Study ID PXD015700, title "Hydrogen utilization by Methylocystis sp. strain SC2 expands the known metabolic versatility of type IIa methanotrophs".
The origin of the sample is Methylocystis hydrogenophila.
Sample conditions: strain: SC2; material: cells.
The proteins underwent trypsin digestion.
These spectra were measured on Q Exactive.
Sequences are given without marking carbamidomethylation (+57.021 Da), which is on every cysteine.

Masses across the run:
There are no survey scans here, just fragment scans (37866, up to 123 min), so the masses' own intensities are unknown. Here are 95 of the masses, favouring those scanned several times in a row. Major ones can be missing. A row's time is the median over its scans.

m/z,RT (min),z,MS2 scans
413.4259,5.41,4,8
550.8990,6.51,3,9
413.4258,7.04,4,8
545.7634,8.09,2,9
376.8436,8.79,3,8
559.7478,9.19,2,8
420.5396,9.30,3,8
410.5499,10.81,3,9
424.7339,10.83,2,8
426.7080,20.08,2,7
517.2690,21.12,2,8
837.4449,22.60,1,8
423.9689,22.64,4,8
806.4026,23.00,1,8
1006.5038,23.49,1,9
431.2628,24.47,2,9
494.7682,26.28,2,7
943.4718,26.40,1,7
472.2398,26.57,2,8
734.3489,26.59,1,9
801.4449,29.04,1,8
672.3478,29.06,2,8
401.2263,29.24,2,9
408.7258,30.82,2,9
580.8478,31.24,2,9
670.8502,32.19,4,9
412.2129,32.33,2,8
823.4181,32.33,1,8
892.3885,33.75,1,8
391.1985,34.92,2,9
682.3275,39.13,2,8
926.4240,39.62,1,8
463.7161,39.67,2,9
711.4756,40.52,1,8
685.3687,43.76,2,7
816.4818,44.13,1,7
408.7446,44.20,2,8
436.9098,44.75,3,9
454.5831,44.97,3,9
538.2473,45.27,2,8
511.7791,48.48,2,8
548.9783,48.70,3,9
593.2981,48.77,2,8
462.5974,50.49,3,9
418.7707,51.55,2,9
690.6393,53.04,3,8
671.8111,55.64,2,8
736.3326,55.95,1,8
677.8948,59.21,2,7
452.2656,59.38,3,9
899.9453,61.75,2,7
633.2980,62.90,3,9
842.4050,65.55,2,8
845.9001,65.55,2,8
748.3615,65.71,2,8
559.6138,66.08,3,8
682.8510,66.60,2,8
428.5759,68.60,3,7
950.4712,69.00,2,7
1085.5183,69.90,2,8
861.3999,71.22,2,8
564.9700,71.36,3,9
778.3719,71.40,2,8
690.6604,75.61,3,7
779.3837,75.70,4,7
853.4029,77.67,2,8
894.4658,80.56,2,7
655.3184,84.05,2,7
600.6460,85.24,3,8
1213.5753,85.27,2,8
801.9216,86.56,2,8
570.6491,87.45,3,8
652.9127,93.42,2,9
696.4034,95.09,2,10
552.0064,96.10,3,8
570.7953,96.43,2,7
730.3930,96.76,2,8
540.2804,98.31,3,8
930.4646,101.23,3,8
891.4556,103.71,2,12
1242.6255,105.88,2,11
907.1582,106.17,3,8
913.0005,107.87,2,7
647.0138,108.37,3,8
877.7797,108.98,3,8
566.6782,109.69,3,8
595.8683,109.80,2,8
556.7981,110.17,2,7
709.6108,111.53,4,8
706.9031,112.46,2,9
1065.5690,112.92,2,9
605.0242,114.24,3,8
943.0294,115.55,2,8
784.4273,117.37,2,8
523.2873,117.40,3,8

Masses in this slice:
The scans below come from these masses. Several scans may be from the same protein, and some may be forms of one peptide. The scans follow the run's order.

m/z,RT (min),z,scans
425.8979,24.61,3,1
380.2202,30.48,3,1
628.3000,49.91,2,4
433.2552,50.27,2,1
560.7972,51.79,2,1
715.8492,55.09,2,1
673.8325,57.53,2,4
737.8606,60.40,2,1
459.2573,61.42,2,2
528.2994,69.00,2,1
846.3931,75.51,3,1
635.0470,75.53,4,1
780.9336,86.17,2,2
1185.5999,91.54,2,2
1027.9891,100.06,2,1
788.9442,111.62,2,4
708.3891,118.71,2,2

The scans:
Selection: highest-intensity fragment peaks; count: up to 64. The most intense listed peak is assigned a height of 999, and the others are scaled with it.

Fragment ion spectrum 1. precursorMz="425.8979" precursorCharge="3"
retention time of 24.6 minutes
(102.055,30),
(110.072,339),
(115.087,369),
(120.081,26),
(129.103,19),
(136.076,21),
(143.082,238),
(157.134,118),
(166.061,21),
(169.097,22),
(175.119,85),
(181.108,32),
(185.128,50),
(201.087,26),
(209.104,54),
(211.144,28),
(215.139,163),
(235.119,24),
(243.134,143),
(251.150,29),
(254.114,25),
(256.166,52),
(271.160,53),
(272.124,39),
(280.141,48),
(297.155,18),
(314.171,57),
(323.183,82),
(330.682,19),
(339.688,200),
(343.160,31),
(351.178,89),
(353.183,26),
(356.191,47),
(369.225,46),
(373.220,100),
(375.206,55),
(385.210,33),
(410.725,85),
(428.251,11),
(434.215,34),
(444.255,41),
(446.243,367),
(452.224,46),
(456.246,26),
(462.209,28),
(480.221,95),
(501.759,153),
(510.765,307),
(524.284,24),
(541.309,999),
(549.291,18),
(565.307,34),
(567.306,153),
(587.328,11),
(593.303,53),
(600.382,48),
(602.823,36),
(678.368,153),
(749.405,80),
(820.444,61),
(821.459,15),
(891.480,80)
Possible peptides:
1. AALEAAAHPAPTR, 0.99
Explained peaks:
* 541.309 = y5
* 115.087 = a2
* 446.243 = y9^2
* 110.072 = Imm-H
* 510.765 = y10^2
* 143.082 = b2
* 339.688 = y6^2
* 215.139 = LE-CO internal
* 501.759 = y10-H2O^2
* 678.368 = y6
* 567.306 = y11^2
* 243.134 = LE internal
* 157.134 = AL-CO internal
* 373.220 = y3
* 351.178 = AAAH internal
* 175.119 = y1
* 410.725 = y8^2
* 891.480 = y9
* 749.405 = y7
* 820.444 = y8
* 314.171 = ALE internal
* 375.206 = y7^2
* 209.104 = AH internal
* 271.160 = y5^2
* 256.166 = b3
* 185.128 = AL internal
* 280.141 = AAH internal
* 356.191 = y3-NH3
* 444.255 = y4
* 272.124 = EAA internal
* 602.823 = y12^2
* 385.210 = b4
* 181.108 = AH-CO internal
* 343.160 = EAAA internal
* 102.055 = Imm-E
* 201.087 = EA internal
* 456.246 = b5
* 254.114 = EAA-H2O internal
* 524.284 = y5-NH3
* 235.119 = HP internal
* 169.097 = PA internal
* 330.682 = y6-H2O^2
* 428.251 = a5

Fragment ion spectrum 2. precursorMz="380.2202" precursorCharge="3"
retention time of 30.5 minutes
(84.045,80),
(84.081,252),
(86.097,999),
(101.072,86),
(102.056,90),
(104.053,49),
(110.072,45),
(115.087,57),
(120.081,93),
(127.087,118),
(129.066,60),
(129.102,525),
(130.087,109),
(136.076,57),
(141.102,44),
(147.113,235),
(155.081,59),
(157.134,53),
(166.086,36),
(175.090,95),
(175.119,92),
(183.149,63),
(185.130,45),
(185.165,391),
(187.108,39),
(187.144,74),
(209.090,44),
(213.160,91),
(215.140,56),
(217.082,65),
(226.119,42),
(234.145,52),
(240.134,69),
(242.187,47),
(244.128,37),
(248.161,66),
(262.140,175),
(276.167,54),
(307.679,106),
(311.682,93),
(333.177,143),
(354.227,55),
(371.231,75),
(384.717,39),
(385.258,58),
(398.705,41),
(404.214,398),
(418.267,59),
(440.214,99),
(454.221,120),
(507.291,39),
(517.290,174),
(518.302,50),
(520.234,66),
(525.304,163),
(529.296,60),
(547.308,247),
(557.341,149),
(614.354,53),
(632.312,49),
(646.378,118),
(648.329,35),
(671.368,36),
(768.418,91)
Possible peptides:
1. LKEPGPLAADK, 0.99
Explained peaks:
* 86.097 = Imm-L/I
* 129.102 = y1-H2O
* 404.214 = y4
* 84.081 = Imm-K-NH3
* 147.113 = y1
* 262.140 = y2
* 525.304 = b5
* 333.177 = y3
* 127.087 = PG-CO internal
* 130.087 = y1-NH3
* 307.679 = y6^2
* 311.682 = b6^2
* 768.418 = y8
* 102.056 = Imm-E
* 84.045 = Imm-E-H2O
* 371.231 = b3
* 155.081 = PG internal
* 614.354 = y6
* 157.134 = LA-CO internal
* 242.187 = b2
* 185.130 = LA internal
* 384.717 = y8^2
* 507.291 = b5-H2O
* 244.128 = y2-H2O
* 671.368 = y7

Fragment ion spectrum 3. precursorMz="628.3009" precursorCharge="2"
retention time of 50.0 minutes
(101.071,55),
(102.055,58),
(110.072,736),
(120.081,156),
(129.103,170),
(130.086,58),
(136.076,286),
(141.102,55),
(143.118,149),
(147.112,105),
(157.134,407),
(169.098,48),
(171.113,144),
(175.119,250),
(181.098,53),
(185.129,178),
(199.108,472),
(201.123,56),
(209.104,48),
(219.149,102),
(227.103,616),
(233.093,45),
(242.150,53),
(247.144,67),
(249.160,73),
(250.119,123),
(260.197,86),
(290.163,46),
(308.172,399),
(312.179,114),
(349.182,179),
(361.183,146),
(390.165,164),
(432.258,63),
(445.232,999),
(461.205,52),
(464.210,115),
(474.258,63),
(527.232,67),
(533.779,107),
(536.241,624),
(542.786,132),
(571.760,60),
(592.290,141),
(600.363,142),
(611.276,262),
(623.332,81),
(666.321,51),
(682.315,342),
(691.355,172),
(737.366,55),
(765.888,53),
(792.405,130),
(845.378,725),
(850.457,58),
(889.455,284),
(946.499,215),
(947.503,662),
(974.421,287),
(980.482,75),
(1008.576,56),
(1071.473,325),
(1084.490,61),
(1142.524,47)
Possible peptides:
1. IAPEYAFDSSR, 0.99
Explained peaks:
* 845.378 = y7
* 536.241 = y9^2
* 157.134 = a2
* 682.315 = y6
* 1071.473 = y9
* 974.421 = y8
* 136.076 = Imm-Y
* 611.276 = y5
* 175.119 = y1
* 349.182 = y3
* 185.129 = b2
* 390.165 = PEY internal
* 120.081 = Imm-F
* 464.210 = y4
* 527.232 = y9-H2O^2
* 571.760 = y10^2
* 102.055 = Imm-E
* 461.205 = APEY internal

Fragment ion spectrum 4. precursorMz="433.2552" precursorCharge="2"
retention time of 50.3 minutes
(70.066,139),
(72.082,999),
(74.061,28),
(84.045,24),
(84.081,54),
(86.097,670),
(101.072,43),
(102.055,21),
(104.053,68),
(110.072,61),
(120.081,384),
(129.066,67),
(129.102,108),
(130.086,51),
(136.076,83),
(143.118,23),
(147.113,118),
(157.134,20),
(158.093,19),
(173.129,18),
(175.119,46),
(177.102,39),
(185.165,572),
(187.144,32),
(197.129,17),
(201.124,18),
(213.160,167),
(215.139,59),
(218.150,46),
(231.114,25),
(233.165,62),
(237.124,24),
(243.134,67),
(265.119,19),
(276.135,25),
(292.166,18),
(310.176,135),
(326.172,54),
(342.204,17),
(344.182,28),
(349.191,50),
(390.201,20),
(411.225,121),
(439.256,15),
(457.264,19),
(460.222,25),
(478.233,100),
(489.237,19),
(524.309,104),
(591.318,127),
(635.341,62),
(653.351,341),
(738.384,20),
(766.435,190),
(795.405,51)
Possible peptides:
1. VLELTYK, 0.99
Explained peaks:
* 72.082 = Imm-V
* 86.097 = Imm-L/I
* 185.165 = a2
* 653.351 = y5
* 766.435 = y6
* 213.160 = b2
* 310.176 = y2
* 411.225 = y3
* 147.113 = y1
* 129.102 = y1-H2O
* 524.309 = y4
* 136.076 = Imm-Y
* 243.134 = LE internal
* 635.341 = y5-H2O
* 215.139 = LT internal
* 326.172 = ELT-H2O internal
* 84.081 = Imm-K-NH3
* 130.086 = y1-NH3
* 187.144 = LT-CO internal
* 344.182 = ELT internal
* 74.061 = Imm-T
* 237.124 = TY-CO internal
* 84.045 = Imm-E-H2O
* 102.055 = Imm-E
* 457.264 = LELT internal
* 265.119 = TY internal
* 292.166 = y2-H2O
* 342.204 = b3
* 197.129 = LT-H2O internal
Likely also present: AGFIEMAK/2 at m/z 433.73, with b2 129.066, y2 218.150, b3 276.135, y3 349.191, y4 478.233, y5 591.318, y6 738.384, y7 795.405

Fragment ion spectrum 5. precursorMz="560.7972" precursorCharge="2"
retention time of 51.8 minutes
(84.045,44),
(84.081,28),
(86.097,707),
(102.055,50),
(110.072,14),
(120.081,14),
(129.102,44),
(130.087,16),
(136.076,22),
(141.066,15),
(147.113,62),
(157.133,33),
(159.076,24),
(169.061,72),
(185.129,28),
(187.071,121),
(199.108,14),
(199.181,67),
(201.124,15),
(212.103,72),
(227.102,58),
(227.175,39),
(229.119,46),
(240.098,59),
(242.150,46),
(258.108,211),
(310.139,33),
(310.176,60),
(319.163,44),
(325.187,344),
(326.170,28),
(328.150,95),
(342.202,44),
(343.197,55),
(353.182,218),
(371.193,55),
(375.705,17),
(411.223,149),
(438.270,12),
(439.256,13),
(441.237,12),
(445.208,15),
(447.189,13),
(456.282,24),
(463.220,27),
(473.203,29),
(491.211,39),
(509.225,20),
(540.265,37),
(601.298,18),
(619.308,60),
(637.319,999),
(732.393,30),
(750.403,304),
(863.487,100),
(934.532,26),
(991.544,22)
Possible peptides:
1. EGALLPETYK, 0.99
Explained peaks:
* 637.319 = y5
* 86.097 = Imm-L/I
* 750.403 = y6
* 353.182 = b4-H2O
* 258.108 = b3
* 411.223 = y3
* 187.071 = b2
* 863.487 = y7
* 328.150 = PET internal
* 169.061 = b2-H2O
* 199.181 = LL-CO internal
* 147.113 = y1
* 619.308 = y5-H2O
* 310.176 = y2
* 240.098 = b3-H2O
* 227.102 = PE internal
* 371.193 = b4
* 343.197 = a4
* 102.055 = a1
* 242.150 = GAL internal
* 129.102 = y1-H2O
* 84.045 = Imm-E-H2O
* 319.163 = y5^2
* 227.175 = LL internal
* 491.211 = PETY internal
* 540.265 = y4
* 157.133 = AL-CO internal
* 310.139 = PET-H2O internal
* 732.393 = y6-H2O
* 185.129 = AL internal
* 84.081 = Imm-K-NH3
* 934.532 = y8
* 159.076 = a2
* 136.076 = Imm-Y
* 991.544 = y9
* 375.705 = y6^2
* 130.087 = y1-NH3
* 199.108 = PE-CO internal
* 441.237 = LPET internal

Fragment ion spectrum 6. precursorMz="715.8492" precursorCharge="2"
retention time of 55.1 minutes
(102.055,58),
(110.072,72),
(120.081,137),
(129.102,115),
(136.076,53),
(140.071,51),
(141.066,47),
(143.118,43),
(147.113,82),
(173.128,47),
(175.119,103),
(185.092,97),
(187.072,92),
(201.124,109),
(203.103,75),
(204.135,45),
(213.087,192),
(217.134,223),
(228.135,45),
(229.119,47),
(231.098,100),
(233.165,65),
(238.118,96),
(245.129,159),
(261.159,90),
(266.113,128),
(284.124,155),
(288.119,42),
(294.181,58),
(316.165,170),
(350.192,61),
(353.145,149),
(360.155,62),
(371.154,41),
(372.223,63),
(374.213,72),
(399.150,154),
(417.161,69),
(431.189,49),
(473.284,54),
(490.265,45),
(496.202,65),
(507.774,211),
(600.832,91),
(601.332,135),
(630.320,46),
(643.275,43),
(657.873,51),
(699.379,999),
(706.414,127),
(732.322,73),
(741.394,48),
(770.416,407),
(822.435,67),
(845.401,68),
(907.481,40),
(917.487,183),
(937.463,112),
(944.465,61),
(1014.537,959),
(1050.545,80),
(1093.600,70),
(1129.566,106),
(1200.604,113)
Possible peptides: unassigned

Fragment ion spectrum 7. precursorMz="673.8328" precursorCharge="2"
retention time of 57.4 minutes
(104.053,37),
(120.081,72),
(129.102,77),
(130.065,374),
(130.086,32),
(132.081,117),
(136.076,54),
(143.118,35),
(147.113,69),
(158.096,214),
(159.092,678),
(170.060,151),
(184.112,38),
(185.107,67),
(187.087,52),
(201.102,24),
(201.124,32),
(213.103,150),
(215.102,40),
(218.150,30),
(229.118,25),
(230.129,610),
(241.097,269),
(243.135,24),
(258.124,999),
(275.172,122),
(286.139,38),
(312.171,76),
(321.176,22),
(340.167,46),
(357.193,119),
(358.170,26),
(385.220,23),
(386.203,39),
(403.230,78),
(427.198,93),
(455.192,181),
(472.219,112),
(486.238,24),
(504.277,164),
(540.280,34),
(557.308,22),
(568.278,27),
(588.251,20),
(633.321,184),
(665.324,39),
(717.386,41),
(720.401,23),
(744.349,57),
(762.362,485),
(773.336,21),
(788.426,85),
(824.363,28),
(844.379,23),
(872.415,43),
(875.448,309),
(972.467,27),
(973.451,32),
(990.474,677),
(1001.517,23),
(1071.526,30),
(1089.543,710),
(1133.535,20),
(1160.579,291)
Possible peptides: none found

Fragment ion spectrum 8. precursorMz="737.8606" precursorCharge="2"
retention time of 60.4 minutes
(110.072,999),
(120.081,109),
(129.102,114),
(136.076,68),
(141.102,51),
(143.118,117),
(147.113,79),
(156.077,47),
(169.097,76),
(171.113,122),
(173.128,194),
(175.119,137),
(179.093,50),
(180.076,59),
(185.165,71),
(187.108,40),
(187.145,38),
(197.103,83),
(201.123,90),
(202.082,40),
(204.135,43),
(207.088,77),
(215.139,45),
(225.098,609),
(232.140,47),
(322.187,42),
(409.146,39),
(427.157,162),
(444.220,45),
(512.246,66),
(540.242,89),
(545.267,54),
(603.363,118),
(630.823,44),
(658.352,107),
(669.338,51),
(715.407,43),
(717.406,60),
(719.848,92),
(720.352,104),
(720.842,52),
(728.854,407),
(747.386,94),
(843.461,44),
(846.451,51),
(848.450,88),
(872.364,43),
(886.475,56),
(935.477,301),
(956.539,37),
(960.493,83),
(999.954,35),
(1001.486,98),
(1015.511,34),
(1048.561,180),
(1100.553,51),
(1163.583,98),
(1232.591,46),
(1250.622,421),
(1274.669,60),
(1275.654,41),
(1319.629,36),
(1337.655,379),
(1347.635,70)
Possible peptides:
1. HSSDISMNPALFR, 0.99
Explained peaks:
* 110.072 = Imm-H
* 225.098 = b2
* 1250.622 = y11
* 728.854 = precursor-H2O^2
* 1337.655 = y12
* 935.477 = y8
* 173.128 = IS-CO internal
* 1048.561 = y9
* 427.157 = b4
* 175.119 = y1
* 603.363 = y5
* 120.081 = Imm-F
* 1163.583 = y10
* 201.123 = IS internal
* 540.242 = b5
* 848.450 = y7
* 197.103 = a2
* 207.088 = b2-H2O
* 169.097 = PA internal
* 512.246 = a5
* 717.406 = y6
* 141.102 = PA-CO internal
* 669.338 = y12^2
* 872.364 = b8
* 322.187 = y2
* 409.146 = b4-H2O

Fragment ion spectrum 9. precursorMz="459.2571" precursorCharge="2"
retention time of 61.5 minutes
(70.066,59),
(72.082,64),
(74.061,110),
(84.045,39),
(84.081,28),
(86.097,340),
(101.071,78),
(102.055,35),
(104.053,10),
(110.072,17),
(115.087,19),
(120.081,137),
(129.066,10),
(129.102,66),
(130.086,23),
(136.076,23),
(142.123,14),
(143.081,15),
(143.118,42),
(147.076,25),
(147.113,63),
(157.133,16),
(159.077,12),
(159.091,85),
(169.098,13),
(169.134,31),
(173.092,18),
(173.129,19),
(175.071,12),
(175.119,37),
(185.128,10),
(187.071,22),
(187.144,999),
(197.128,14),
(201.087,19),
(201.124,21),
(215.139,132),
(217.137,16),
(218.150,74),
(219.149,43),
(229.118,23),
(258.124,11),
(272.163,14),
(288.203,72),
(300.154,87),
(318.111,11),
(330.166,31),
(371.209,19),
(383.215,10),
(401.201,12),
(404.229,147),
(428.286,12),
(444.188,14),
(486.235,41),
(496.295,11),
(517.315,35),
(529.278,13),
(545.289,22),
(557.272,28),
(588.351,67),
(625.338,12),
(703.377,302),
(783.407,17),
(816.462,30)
Possible peptides:
1. TLDAIWAK, 0.99
Explained peaks:
* 187.144 = a2
* 86.097 = Imm-L/I
* 703.377 = y6
* 404.229 = y3
* 215.139 = b2
* 74.061 = a1
* 300.154 = LDA internal
* 159.091 = Imm-W
* 218.150 = y2
* 588.351 = y5
* 129.102 = y1-H2O
* 147.113 = y1
* 486.235 = DAIW internal
* 517.315 = y4
* 330.166 = b3
* 816.462 = y7
* 84.081 = Imm-K-NH3
* 130.086 = y1-NH3
* 229.118 = LD internal
* 187.071 = DA internal
* 201.124 = y2-NH3
* 371.209 = AIW internal
* 157.133 = AI-CO internal
* 197.128 = b2-H2O
* 401.201 = b4
* 159.077 = DA-CO internal
* 258.124 = WA internal
* 185.128 = AI internal

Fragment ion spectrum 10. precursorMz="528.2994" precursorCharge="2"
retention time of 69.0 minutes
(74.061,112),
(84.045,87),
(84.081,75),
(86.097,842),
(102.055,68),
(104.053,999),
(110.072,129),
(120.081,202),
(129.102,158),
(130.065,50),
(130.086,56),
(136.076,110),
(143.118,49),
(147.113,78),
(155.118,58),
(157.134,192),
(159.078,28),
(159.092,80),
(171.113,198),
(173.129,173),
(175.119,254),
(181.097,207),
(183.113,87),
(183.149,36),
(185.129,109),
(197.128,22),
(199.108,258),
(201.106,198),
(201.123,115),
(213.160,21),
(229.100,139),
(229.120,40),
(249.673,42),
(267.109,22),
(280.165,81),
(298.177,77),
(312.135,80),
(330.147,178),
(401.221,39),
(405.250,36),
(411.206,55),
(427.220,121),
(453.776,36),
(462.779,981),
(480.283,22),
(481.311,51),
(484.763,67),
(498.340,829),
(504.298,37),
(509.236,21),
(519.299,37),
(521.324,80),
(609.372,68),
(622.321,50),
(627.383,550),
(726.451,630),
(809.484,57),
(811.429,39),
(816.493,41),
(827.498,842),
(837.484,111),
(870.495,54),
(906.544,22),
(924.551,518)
Possible peptides:
1. MPTVEPLLR, 0.99
Explained peaks:
* 104.053 = Imm-M
* 462.779 = y8^2
* 86.097 = Imm-L/I
* 827.498 = y7
* 498.340 = y4
* 726.451 = y6
* 627.383 = y5
* 924.551 = y8
* 199.108 = PT internal
* 175.119 = y1
* 181.097 = PT-H2O internal
* 171.113 = PT-CO internal
* 201.106 = a2
* 330.147 = b3
* 173.129 = TV-CO internal
* 229.100 = b2
* 427.220 = PTVE internal
* 201.123 = TV internal
* 74.061 = Imm-T
* 84.045 = Imm-E-H2O
* 183.113 = TV-H2O internal
* 280.165 = PTV-H2O internal
* 312.135 = b3-H2O
* 298.177 = PTV internal
* 609.372 = y5-H2O
* 102.055 = Imm-E
* 809.484 = y7-H2O
* 411.206 = b4-H2O
* 481.311 = y4-NH3
* 249.673 = y4^2
* 229.120 = VE internal
* 519.299 = precursor-H2O^2
* 405.250 = y7-H2O^2
* 453.776 = y8-H2O^2
* 906.544 = y8-H2O

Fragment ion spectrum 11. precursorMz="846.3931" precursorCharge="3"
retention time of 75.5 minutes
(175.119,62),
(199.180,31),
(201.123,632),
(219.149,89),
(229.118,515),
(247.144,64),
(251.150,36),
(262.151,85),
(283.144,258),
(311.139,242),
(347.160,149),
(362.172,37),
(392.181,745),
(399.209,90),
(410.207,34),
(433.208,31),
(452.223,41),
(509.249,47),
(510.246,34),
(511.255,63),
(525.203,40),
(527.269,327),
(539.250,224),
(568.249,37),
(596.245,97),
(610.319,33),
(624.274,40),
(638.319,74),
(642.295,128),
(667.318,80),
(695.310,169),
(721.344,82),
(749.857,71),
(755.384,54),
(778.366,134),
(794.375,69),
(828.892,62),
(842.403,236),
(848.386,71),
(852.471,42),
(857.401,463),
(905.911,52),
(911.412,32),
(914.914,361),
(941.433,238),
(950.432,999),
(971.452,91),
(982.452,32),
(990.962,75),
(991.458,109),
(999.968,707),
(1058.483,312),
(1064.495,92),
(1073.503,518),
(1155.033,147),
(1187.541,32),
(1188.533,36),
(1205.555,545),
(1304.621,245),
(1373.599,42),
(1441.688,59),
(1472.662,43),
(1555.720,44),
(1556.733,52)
Possible peptides:
1. DLYFVADGTGGHVFSESLDQHSR, 0.99
Explained peaks:
* 950.432 = y18^2
* 392.181 = b3
* 999.968 = y19^2
* 201.123 = a2
* 1205.555 = y10
* 1073.503 = y20^2
* 229.118 = b2
* 857.401 = y16^2
* 914.914 = y17^2
* 527.269 = y4
* 1058.483 = y9
* 283.144 = YF-CO internal
* 1304.621 = y11
* 311.139 = YF internal
* 941.433 = y18-H2O^2
* 539.250 = b4
* 1155.033 = y21^2
* 778.366 = y14^2
* 642.295 = y5
* 991.458 = y19-NH3^2
* 1064.495 = y20-H2O^2
* 971.452 = y8
* 399.209 = y3
* 219.149 = FV-CO internal
* 262.151 = y2
* 721.344 = y12^2
* 990.962 = y19-H2O^2
* 638.319 = b5
* 848.386 = b16^2
* 749.857 = y13^2
* 247.144 = FV internal
* 511.255 = a4
* 175.119 = y1
* 828.892 = y15^2
* 1441.688 = y12
* 755.384 = y6
* 905.911 = y17-H2O^2
* 1556.733 = y14 iso1
* 1555.720 = y14
* 1188.533 = y10-NH3
* 410.207 = YFV internal
* 510.246 = y4-NH3
* 610.319 = a5
* 982.452 = b9
* 1187.541 = y10-H2O
* 433.208 = FVAD internal

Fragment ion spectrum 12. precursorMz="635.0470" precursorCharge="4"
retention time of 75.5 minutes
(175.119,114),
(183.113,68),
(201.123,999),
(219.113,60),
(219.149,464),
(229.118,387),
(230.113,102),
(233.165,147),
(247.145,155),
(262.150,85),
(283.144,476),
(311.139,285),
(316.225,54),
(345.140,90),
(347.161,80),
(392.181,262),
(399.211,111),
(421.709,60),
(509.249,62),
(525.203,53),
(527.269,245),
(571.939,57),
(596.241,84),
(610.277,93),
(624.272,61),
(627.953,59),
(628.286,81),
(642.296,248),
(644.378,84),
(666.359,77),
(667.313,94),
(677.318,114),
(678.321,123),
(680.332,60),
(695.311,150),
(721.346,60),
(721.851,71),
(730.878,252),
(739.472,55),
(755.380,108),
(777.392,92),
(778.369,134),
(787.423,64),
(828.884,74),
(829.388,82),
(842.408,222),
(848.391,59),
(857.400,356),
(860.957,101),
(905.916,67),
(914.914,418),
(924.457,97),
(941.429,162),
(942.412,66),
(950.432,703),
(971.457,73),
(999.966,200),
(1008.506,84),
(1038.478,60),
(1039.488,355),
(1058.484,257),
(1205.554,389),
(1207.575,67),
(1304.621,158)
Same neutral mass as scan 11, at another charge and at about the same time. Recurring here: that scan's y11, y12^2, y14^2, y15^2, y16^2, y17^2, y18^2 and y19^2.
Possible peptides:
1. DLYFVADGTGGHVFSESLDQHSR, 0.99
Explained peaks:
* 201.123 = a2
* 950.432 = y18^2
* 283.144 = YF-CO internal
* 219.149 = FV-CO internal
* 914.914 = y17^2
* 1205.554 = y10
* 229.118 = b2
* 857.400 = y16^2
* 311.139 = YF internal
* 392.181 = b3
* 1058.484 = y9
* 642.296 = y5
* 527.269 = y4
* 842.408 = y7
* 999.966 = y19^2
* 941.429 = y18-H2O^2
* 1304.621 = y11
* 247.145 = FV internal
* 778.369 = y14^2
* 175.119 = y1
* 399.211 = y3
* 755.380 = y6
* 610.277 = y17^3
* 345.140 = ADGT internal
* 262.150 = y2
* 829.388 = y15^2 iso1
* 828.884 = y15^2
* 971.457 = y8
* 721.851 = y12^2 iso1
* 905.916 = y17-H2O^2
* 721.346 = y12^2
* 421.709 = y7^2
* 848.391 = b16^2
* 571.939 = y16^3

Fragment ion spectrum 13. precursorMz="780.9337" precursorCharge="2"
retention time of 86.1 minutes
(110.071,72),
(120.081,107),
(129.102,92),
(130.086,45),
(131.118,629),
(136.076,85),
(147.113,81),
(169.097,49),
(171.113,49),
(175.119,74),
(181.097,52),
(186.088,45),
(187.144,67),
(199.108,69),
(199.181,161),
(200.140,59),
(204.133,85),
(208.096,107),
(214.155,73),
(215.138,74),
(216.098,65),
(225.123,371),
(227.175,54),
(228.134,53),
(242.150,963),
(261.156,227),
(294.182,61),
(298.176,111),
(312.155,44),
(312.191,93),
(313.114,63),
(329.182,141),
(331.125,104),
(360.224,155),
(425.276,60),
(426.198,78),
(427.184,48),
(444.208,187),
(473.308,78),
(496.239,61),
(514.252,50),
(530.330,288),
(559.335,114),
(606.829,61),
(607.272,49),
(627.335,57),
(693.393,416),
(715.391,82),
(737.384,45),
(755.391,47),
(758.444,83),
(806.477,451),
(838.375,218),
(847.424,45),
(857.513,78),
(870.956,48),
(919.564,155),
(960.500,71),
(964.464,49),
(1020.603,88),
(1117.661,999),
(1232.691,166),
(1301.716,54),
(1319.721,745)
Possible peptides:
1. LQSDPTIIYGLVGGK, 0.99
Explained peaks:
* 1117.661 = y11
* 242.150 = b2
* 1319.721 = y13
* 806.477 = y8
* 693.393 = y7
* 225.123 = b2-NH3
* 530.330 = y6
* 261.156 = y3
* 444.208 = b4
* 1232.691 = y12
* 199.181 = II-CO internal
* 919.564 = y9
* 360.224 = y4
* 329.182 = b3
* 559.335 = y11^2
* 331.125 = QSD internal
* 312.191 = PTI internal
* 129.102 = y1-H2O
* 1020.603 = y10
* 136.076 = Imm-Y
* 204.133 = y2
* 715.391 = y14-H2O^2
* 147.113 = y1
* 426.198 = b4-H2O
* 473.308 = y5
* 215.138 = TI internal
* 214.155 = a2
* 199.108 = PT internal
* 187.144 = TI-CO internal
* 216.098 = QS internal
* 313.114 = QSD-H2O internal
* 294.182 = PTI-H2O internal
* 425.276 = PTII internal
* 227.175 = II internal
* 1301.716 = y13-H2O
* 181.097 = PT-H2O internal
* 171.113 = GL internal
* 427.184 = b4-NH3
* 755.391 = b7
* 737.384 = b7-H2O
* 130.086 = y1-NH3
* 312.155 = b3-NH3

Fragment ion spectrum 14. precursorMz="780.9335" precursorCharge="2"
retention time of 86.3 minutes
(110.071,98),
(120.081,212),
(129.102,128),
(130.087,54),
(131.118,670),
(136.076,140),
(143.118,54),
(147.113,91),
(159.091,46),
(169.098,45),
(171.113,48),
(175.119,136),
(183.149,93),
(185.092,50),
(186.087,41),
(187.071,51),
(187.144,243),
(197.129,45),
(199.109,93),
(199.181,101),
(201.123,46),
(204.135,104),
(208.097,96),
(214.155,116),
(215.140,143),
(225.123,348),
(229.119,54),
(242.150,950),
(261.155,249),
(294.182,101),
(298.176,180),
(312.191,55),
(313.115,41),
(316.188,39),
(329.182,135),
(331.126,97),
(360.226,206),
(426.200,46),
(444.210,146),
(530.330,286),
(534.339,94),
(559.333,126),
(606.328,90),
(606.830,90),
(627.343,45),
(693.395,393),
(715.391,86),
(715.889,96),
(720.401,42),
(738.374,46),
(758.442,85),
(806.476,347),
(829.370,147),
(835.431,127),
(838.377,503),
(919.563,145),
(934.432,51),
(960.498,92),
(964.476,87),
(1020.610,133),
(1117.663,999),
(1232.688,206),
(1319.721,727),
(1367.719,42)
The same precursor as scan 13 and at about the same time. The peaks in common include that scan's y7, y8, y9, y10, y11, y11^2, y12 and y13.
Possible peptides:
1. LQSDPTIIYGLVGGK, 0.99
Explained peaks:
* 1117.663 = y11
* 242.150 = b2
* 1319.721 = y13
* 693.395 = y7
* 225.123 = b2-NH3
* 806.476 = y8
* 530.330 = y6
* 261.155 = y3
* 187.144 = TI-CO internal
* 360.226 = y4
* 1232.688 = y12
* 444.210 = b4
* 919.563 = y9
* 215.140 = TI internal
* 136.076 = Imm-Y
* 329.182 = b3
* 1020.610 = y10
* 129.102 = y1-H2O
* 559.333 = y11^2
* 214.155 = a2
* 204.135 = y2
* 294.182 = PTI-H2O internal
* 331.126 = QSD internal
* 715.889 = y14-H2O^2 iso1
* 199.109 = PT internal
* 147.113 = y1
* 715.391 = y14-H2O^2
* 312.191 = PTI internal
* 143.118 = GL-CO internal
* 130.087 = y1-NH3
* 171.113 = GL internal
* 738.374 = b7-NH3
* 426.200 = b4-H2O
* 197.129 = TI-H2O internal
* 313.115 = QSD-H2O internal

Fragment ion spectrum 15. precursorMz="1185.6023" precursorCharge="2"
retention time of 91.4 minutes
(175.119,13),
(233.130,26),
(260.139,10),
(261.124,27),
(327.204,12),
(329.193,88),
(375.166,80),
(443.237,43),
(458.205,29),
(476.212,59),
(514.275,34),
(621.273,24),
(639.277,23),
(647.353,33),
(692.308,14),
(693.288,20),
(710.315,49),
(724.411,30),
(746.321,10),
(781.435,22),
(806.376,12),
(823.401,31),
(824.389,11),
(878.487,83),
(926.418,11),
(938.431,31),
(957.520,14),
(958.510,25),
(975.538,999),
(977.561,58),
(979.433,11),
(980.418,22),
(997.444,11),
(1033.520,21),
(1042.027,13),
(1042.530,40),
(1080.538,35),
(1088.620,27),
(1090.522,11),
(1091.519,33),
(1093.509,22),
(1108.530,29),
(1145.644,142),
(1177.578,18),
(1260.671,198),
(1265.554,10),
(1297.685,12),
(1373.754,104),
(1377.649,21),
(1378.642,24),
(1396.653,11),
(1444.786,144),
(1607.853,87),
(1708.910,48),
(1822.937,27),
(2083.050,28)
Possible peptides:
1. WTPYNTYAIDGLPPGPIANPGR, 0.99
Explained peaks:
* 975.538 = y10
* 1260.671 = y13
* 1444.786 = y15
* 1145.644 = y12
* 1373.754 = y14
* 329.193 = y3
* 1607.853 = y16
* 878.487 = y9
* 375.166 = PYN internal
* 476.212 = TPYN internal
* 710.315 = PYNTYA internal
* 1708.910 = y17
* 443.237 = y4
* 514.275 = y5
* 724.411 = y7
* 2083.050 = y20
* 261.124 = PY internal
* 1088.620 = y11
* 1822.937 = y18
* 233.130 = PY-CO internal
* 958.510 = y10-NH3
* 1378.642 = b12-NH3
* 639.277 = PYNTY internal
* 781.435 = y8
* 980.418 = b8-NH3
* 1093.509 = b9-NH3
* 1033.520 = y20-NH3^2
* 1377.649 = b12-H2O
* 175.119 = y1
* 1042.027 = y20^2
* 979.433 = b8-H2O
* 997.444 = b8
* 746.321 = b6-NH3
* 260.139 = a2
* 1265.554 = b11-NH3

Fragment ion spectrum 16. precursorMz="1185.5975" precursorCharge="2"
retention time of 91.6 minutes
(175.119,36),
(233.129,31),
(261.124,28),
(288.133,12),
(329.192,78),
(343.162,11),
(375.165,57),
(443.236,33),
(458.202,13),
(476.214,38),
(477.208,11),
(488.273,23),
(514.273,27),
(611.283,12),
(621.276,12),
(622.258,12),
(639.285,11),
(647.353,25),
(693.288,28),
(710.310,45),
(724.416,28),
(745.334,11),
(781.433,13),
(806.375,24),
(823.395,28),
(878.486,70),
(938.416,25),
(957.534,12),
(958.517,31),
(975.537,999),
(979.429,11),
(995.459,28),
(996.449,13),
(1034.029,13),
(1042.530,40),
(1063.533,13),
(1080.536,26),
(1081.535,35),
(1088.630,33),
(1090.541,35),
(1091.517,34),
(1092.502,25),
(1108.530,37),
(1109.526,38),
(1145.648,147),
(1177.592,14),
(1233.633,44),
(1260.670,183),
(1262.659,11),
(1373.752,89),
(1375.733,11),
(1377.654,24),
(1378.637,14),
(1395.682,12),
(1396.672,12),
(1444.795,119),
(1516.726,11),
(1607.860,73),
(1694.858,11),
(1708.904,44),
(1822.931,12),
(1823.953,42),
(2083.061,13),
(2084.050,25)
The same precursor as scan 15 and at about the same time. The peaks in common include scan 15's y12, y13, y14, y15, y16, y17, y18 and y20.
Possible peptides:
1. WTPYNTYAIDGLPPGPIANPGR, 0.99
Explained peaks:
* 975.537 = y10
* 1260.670 = y13
* 1145.648 = y12
* 1444.795 = y15
* 1373.752 = y14
* 329.192 = y3
* 1607.860 = y16
* 878.486 = y9
* 375.165 = PYN internal
* 710.310 = PYNTYA internal
* 1708.904 = y17
* 476.214 = TPYN internal
* 175.119 = y1
* 1088.630 = y11
* 443.236 = y4
* 958.517 = y10-NH3
* 233.129 = PY-CO internal
* 261.124 = PY internal
* 724.416 = y7
* 514.273 = y5
* 1092.502 = b9-H2O
* 2084.050 = y20 iso1
* 1377.654 = b12-H2O
* 1378.637 = b12-NH3
* 781.433 = y8
* 2083.061 = y20
* 288.133 = b2
* 1822.931 = y18
* 979.429 = b8-H2O
* 745.334 = b6-H2O

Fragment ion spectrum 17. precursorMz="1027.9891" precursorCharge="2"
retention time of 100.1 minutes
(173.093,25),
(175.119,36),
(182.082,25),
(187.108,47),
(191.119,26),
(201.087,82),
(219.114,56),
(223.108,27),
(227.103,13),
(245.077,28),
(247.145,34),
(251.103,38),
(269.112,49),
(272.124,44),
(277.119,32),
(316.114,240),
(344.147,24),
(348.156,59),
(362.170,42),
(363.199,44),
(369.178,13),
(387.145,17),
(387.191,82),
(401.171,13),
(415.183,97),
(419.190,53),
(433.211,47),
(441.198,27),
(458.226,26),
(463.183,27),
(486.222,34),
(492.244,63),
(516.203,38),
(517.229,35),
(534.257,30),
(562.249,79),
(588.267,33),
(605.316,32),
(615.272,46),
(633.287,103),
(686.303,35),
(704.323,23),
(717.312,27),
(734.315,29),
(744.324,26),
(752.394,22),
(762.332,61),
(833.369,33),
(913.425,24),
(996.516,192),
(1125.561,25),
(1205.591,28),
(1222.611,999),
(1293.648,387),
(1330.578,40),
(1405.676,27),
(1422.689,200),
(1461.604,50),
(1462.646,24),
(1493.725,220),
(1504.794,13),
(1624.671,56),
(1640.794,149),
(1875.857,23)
Possible peptides:
1. AEDVFAEAPEPFFIESTR, 0.99
Explained peaks:
* 1222.611 = y10
* 1293.648 = y11
* 316.114 = b3
* 1493.725 = y13
* 1422.689 = y12
* 996.516 = y8
* 1640.794 = y14
* 633.287 = b6
* 415.183 = b4
* 201.087 = b2
* 387.191 = a4
* 562.249 = b5
* 492.244 = y4
* 762.332 = b7
* 348.156 = FAE internal
* 219.114 = FA internal
* 419.190 = FAEA internal
* 433.211 = DVFA internal
* 615.272 = b6-H2O
* 272.124 = AEA internal
* 363.199 = y3
* 362.170 = DVF internal
* 175.119 = y1
* 247.145 = VF internal
* 833.369 = b8
* 534.257 = a5
* 245.077 = ED internal
* 1205.591 = y10-NH3
* 1405.676 = y12-NH3
* 744.324 = b7-H2O
* 191.119 = FA-CO internal
* 1125.561 = y9
* 173.093 = a2
* 344.147 = EDV internal
* 752.394 = y6
* 369.178 = AEAP internal
* 227.103 = PE internal

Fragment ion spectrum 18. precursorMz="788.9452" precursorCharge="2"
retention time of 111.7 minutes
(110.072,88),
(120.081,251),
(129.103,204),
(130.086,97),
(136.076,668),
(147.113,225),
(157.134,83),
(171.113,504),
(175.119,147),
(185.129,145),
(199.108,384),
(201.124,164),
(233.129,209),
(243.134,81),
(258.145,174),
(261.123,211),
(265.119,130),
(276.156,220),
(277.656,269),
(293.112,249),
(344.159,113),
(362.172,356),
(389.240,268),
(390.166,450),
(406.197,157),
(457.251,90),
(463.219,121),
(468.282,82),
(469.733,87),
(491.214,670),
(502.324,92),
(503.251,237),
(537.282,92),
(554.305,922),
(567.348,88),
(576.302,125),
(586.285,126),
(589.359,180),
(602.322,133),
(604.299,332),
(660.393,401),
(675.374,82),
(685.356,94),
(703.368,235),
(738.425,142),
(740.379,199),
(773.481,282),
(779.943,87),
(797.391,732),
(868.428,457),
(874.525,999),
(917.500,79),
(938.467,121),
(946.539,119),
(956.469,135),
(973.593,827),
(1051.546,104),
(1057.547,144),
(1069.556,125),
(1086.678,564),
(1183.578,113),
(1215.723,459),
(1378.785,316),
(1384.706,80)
Possible peptides: unknown

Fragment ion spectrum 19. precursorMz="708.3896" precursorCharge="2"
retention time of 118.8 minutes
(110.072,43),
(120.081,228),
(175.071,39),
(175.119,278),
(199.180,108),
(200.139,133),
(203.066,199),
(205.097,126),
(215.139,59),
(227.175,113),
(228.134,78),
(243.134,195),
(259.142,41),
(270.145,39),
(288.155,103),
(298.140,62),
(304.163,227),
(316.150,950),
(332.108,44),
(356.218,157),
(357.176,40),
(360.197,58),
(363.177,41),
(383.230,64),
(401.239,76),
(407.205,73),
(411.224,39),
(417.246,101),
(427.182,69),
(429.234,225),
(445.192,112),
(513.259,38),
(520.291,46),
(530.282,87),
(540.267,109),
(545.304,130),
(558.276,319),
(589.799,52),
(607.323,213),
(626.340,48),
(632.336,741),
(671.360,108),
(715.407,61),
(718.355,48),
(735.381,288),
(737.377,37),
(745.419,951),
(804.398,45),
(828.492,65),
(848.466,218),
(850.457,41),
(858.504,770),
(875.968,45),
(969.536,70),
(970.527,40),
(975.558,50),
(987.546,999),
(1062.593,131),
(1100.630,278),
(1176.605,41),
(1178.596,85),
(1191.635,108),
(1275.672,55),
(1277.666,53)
Possible peptides:
1. SDLLEIISQLER, 0.99
Explained peaks:
* 987.546 = y8
* 745.419 = y6
* 316.150 = b3
* 858.504 = y7
* 632.336 = y5
* 558.276 = b5
* 1100.630 = y9
* 175.119 = y1
* 304.163 = y2
* 429.234 = b4
* 203.066 = b2
* 243.134 = LE internal
* 356.218 = LLE internal
* 545.304 = y4
* 227.175 = LL internal
* 540.267 = b5-H2O
* 199.180 = LL-CO internal
* 671.360 = b6
* 288.155 = a3
* 417.246 = y3
* 530.282 = a5
* 401.239 = a4
* 969.536 = y8-H2O
* 298.140 = b3-H2O
* 215.139 = LE-CO internal
* 970.527 = y8-NH3
* 175.071 = a2
* 411.224 = b4-H2O

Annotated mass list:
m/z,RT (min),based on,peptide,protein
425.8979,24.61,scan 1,AALEAAAHPAPTR,mltG
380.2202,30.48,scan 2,LKEPGPLAADK,mltG
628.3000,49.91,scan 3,IAPEYAFDSSR,carbonic anhydrase (A0ABX6ENJ8)
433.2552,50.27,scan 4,VLELTYK,M3 family peptidase (A0A3G8M8M5)
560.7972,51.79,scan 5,EGALLPETYK,mltG
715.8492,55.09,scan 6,unlabelled,-
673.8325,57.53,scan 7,unlabelled,-
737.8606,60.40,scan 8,HSSDISMNPALFR,M3 family peptidase (A0A3G8M8M5)
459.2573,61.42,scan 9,TLDAIWAK,mltG
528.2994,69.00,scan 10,MPTVEPLLR,M3 family peptidase (A0A3G8M8M5)
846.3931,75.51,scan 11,DLYFVADGTGGHVFSESLDQHSR,mltG
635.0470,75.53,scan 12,DLYFVADGTGGHVFSESLDQHSR,mltG
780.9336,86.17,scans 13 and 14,LQSDPTIIYGLVGGK,mltG
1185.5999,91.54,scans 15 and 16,WTPYNTYAIDGLPPGPIANPGR,mltG
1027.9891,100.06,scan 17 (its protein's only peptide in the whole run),AEDVFAEAPEPFFIESTR,Thiol:disulfide interchange protein DsbD N-terminal domain-containing protein (A0ABX6EJX7) (rests on one peptide)
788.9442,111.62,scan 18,unlabelled,-
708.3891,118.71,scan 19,SDLLEIISQLER,mltG

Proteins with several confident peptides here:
- Scans 1, 2, 5, 9, 11, 12, 13, 14, 15, 16 and 19: 8 peptides of Endolytic murein transglycosylase (mltG, A0A3G8M9G3, Methylocystis rosea). These scans cover residues 370-380, 388-399, 483-492, 513-520, 567-581 and 596-653 of its 907 residues.
- Scans 4, 8 and 10: 3 peptides of M3 family peptidase (EHO51_12880, A0A3G8M8M5, Methylocystis rosea). These scans cover residues 100-112, 133-139 and 664-672 of its 681 residues.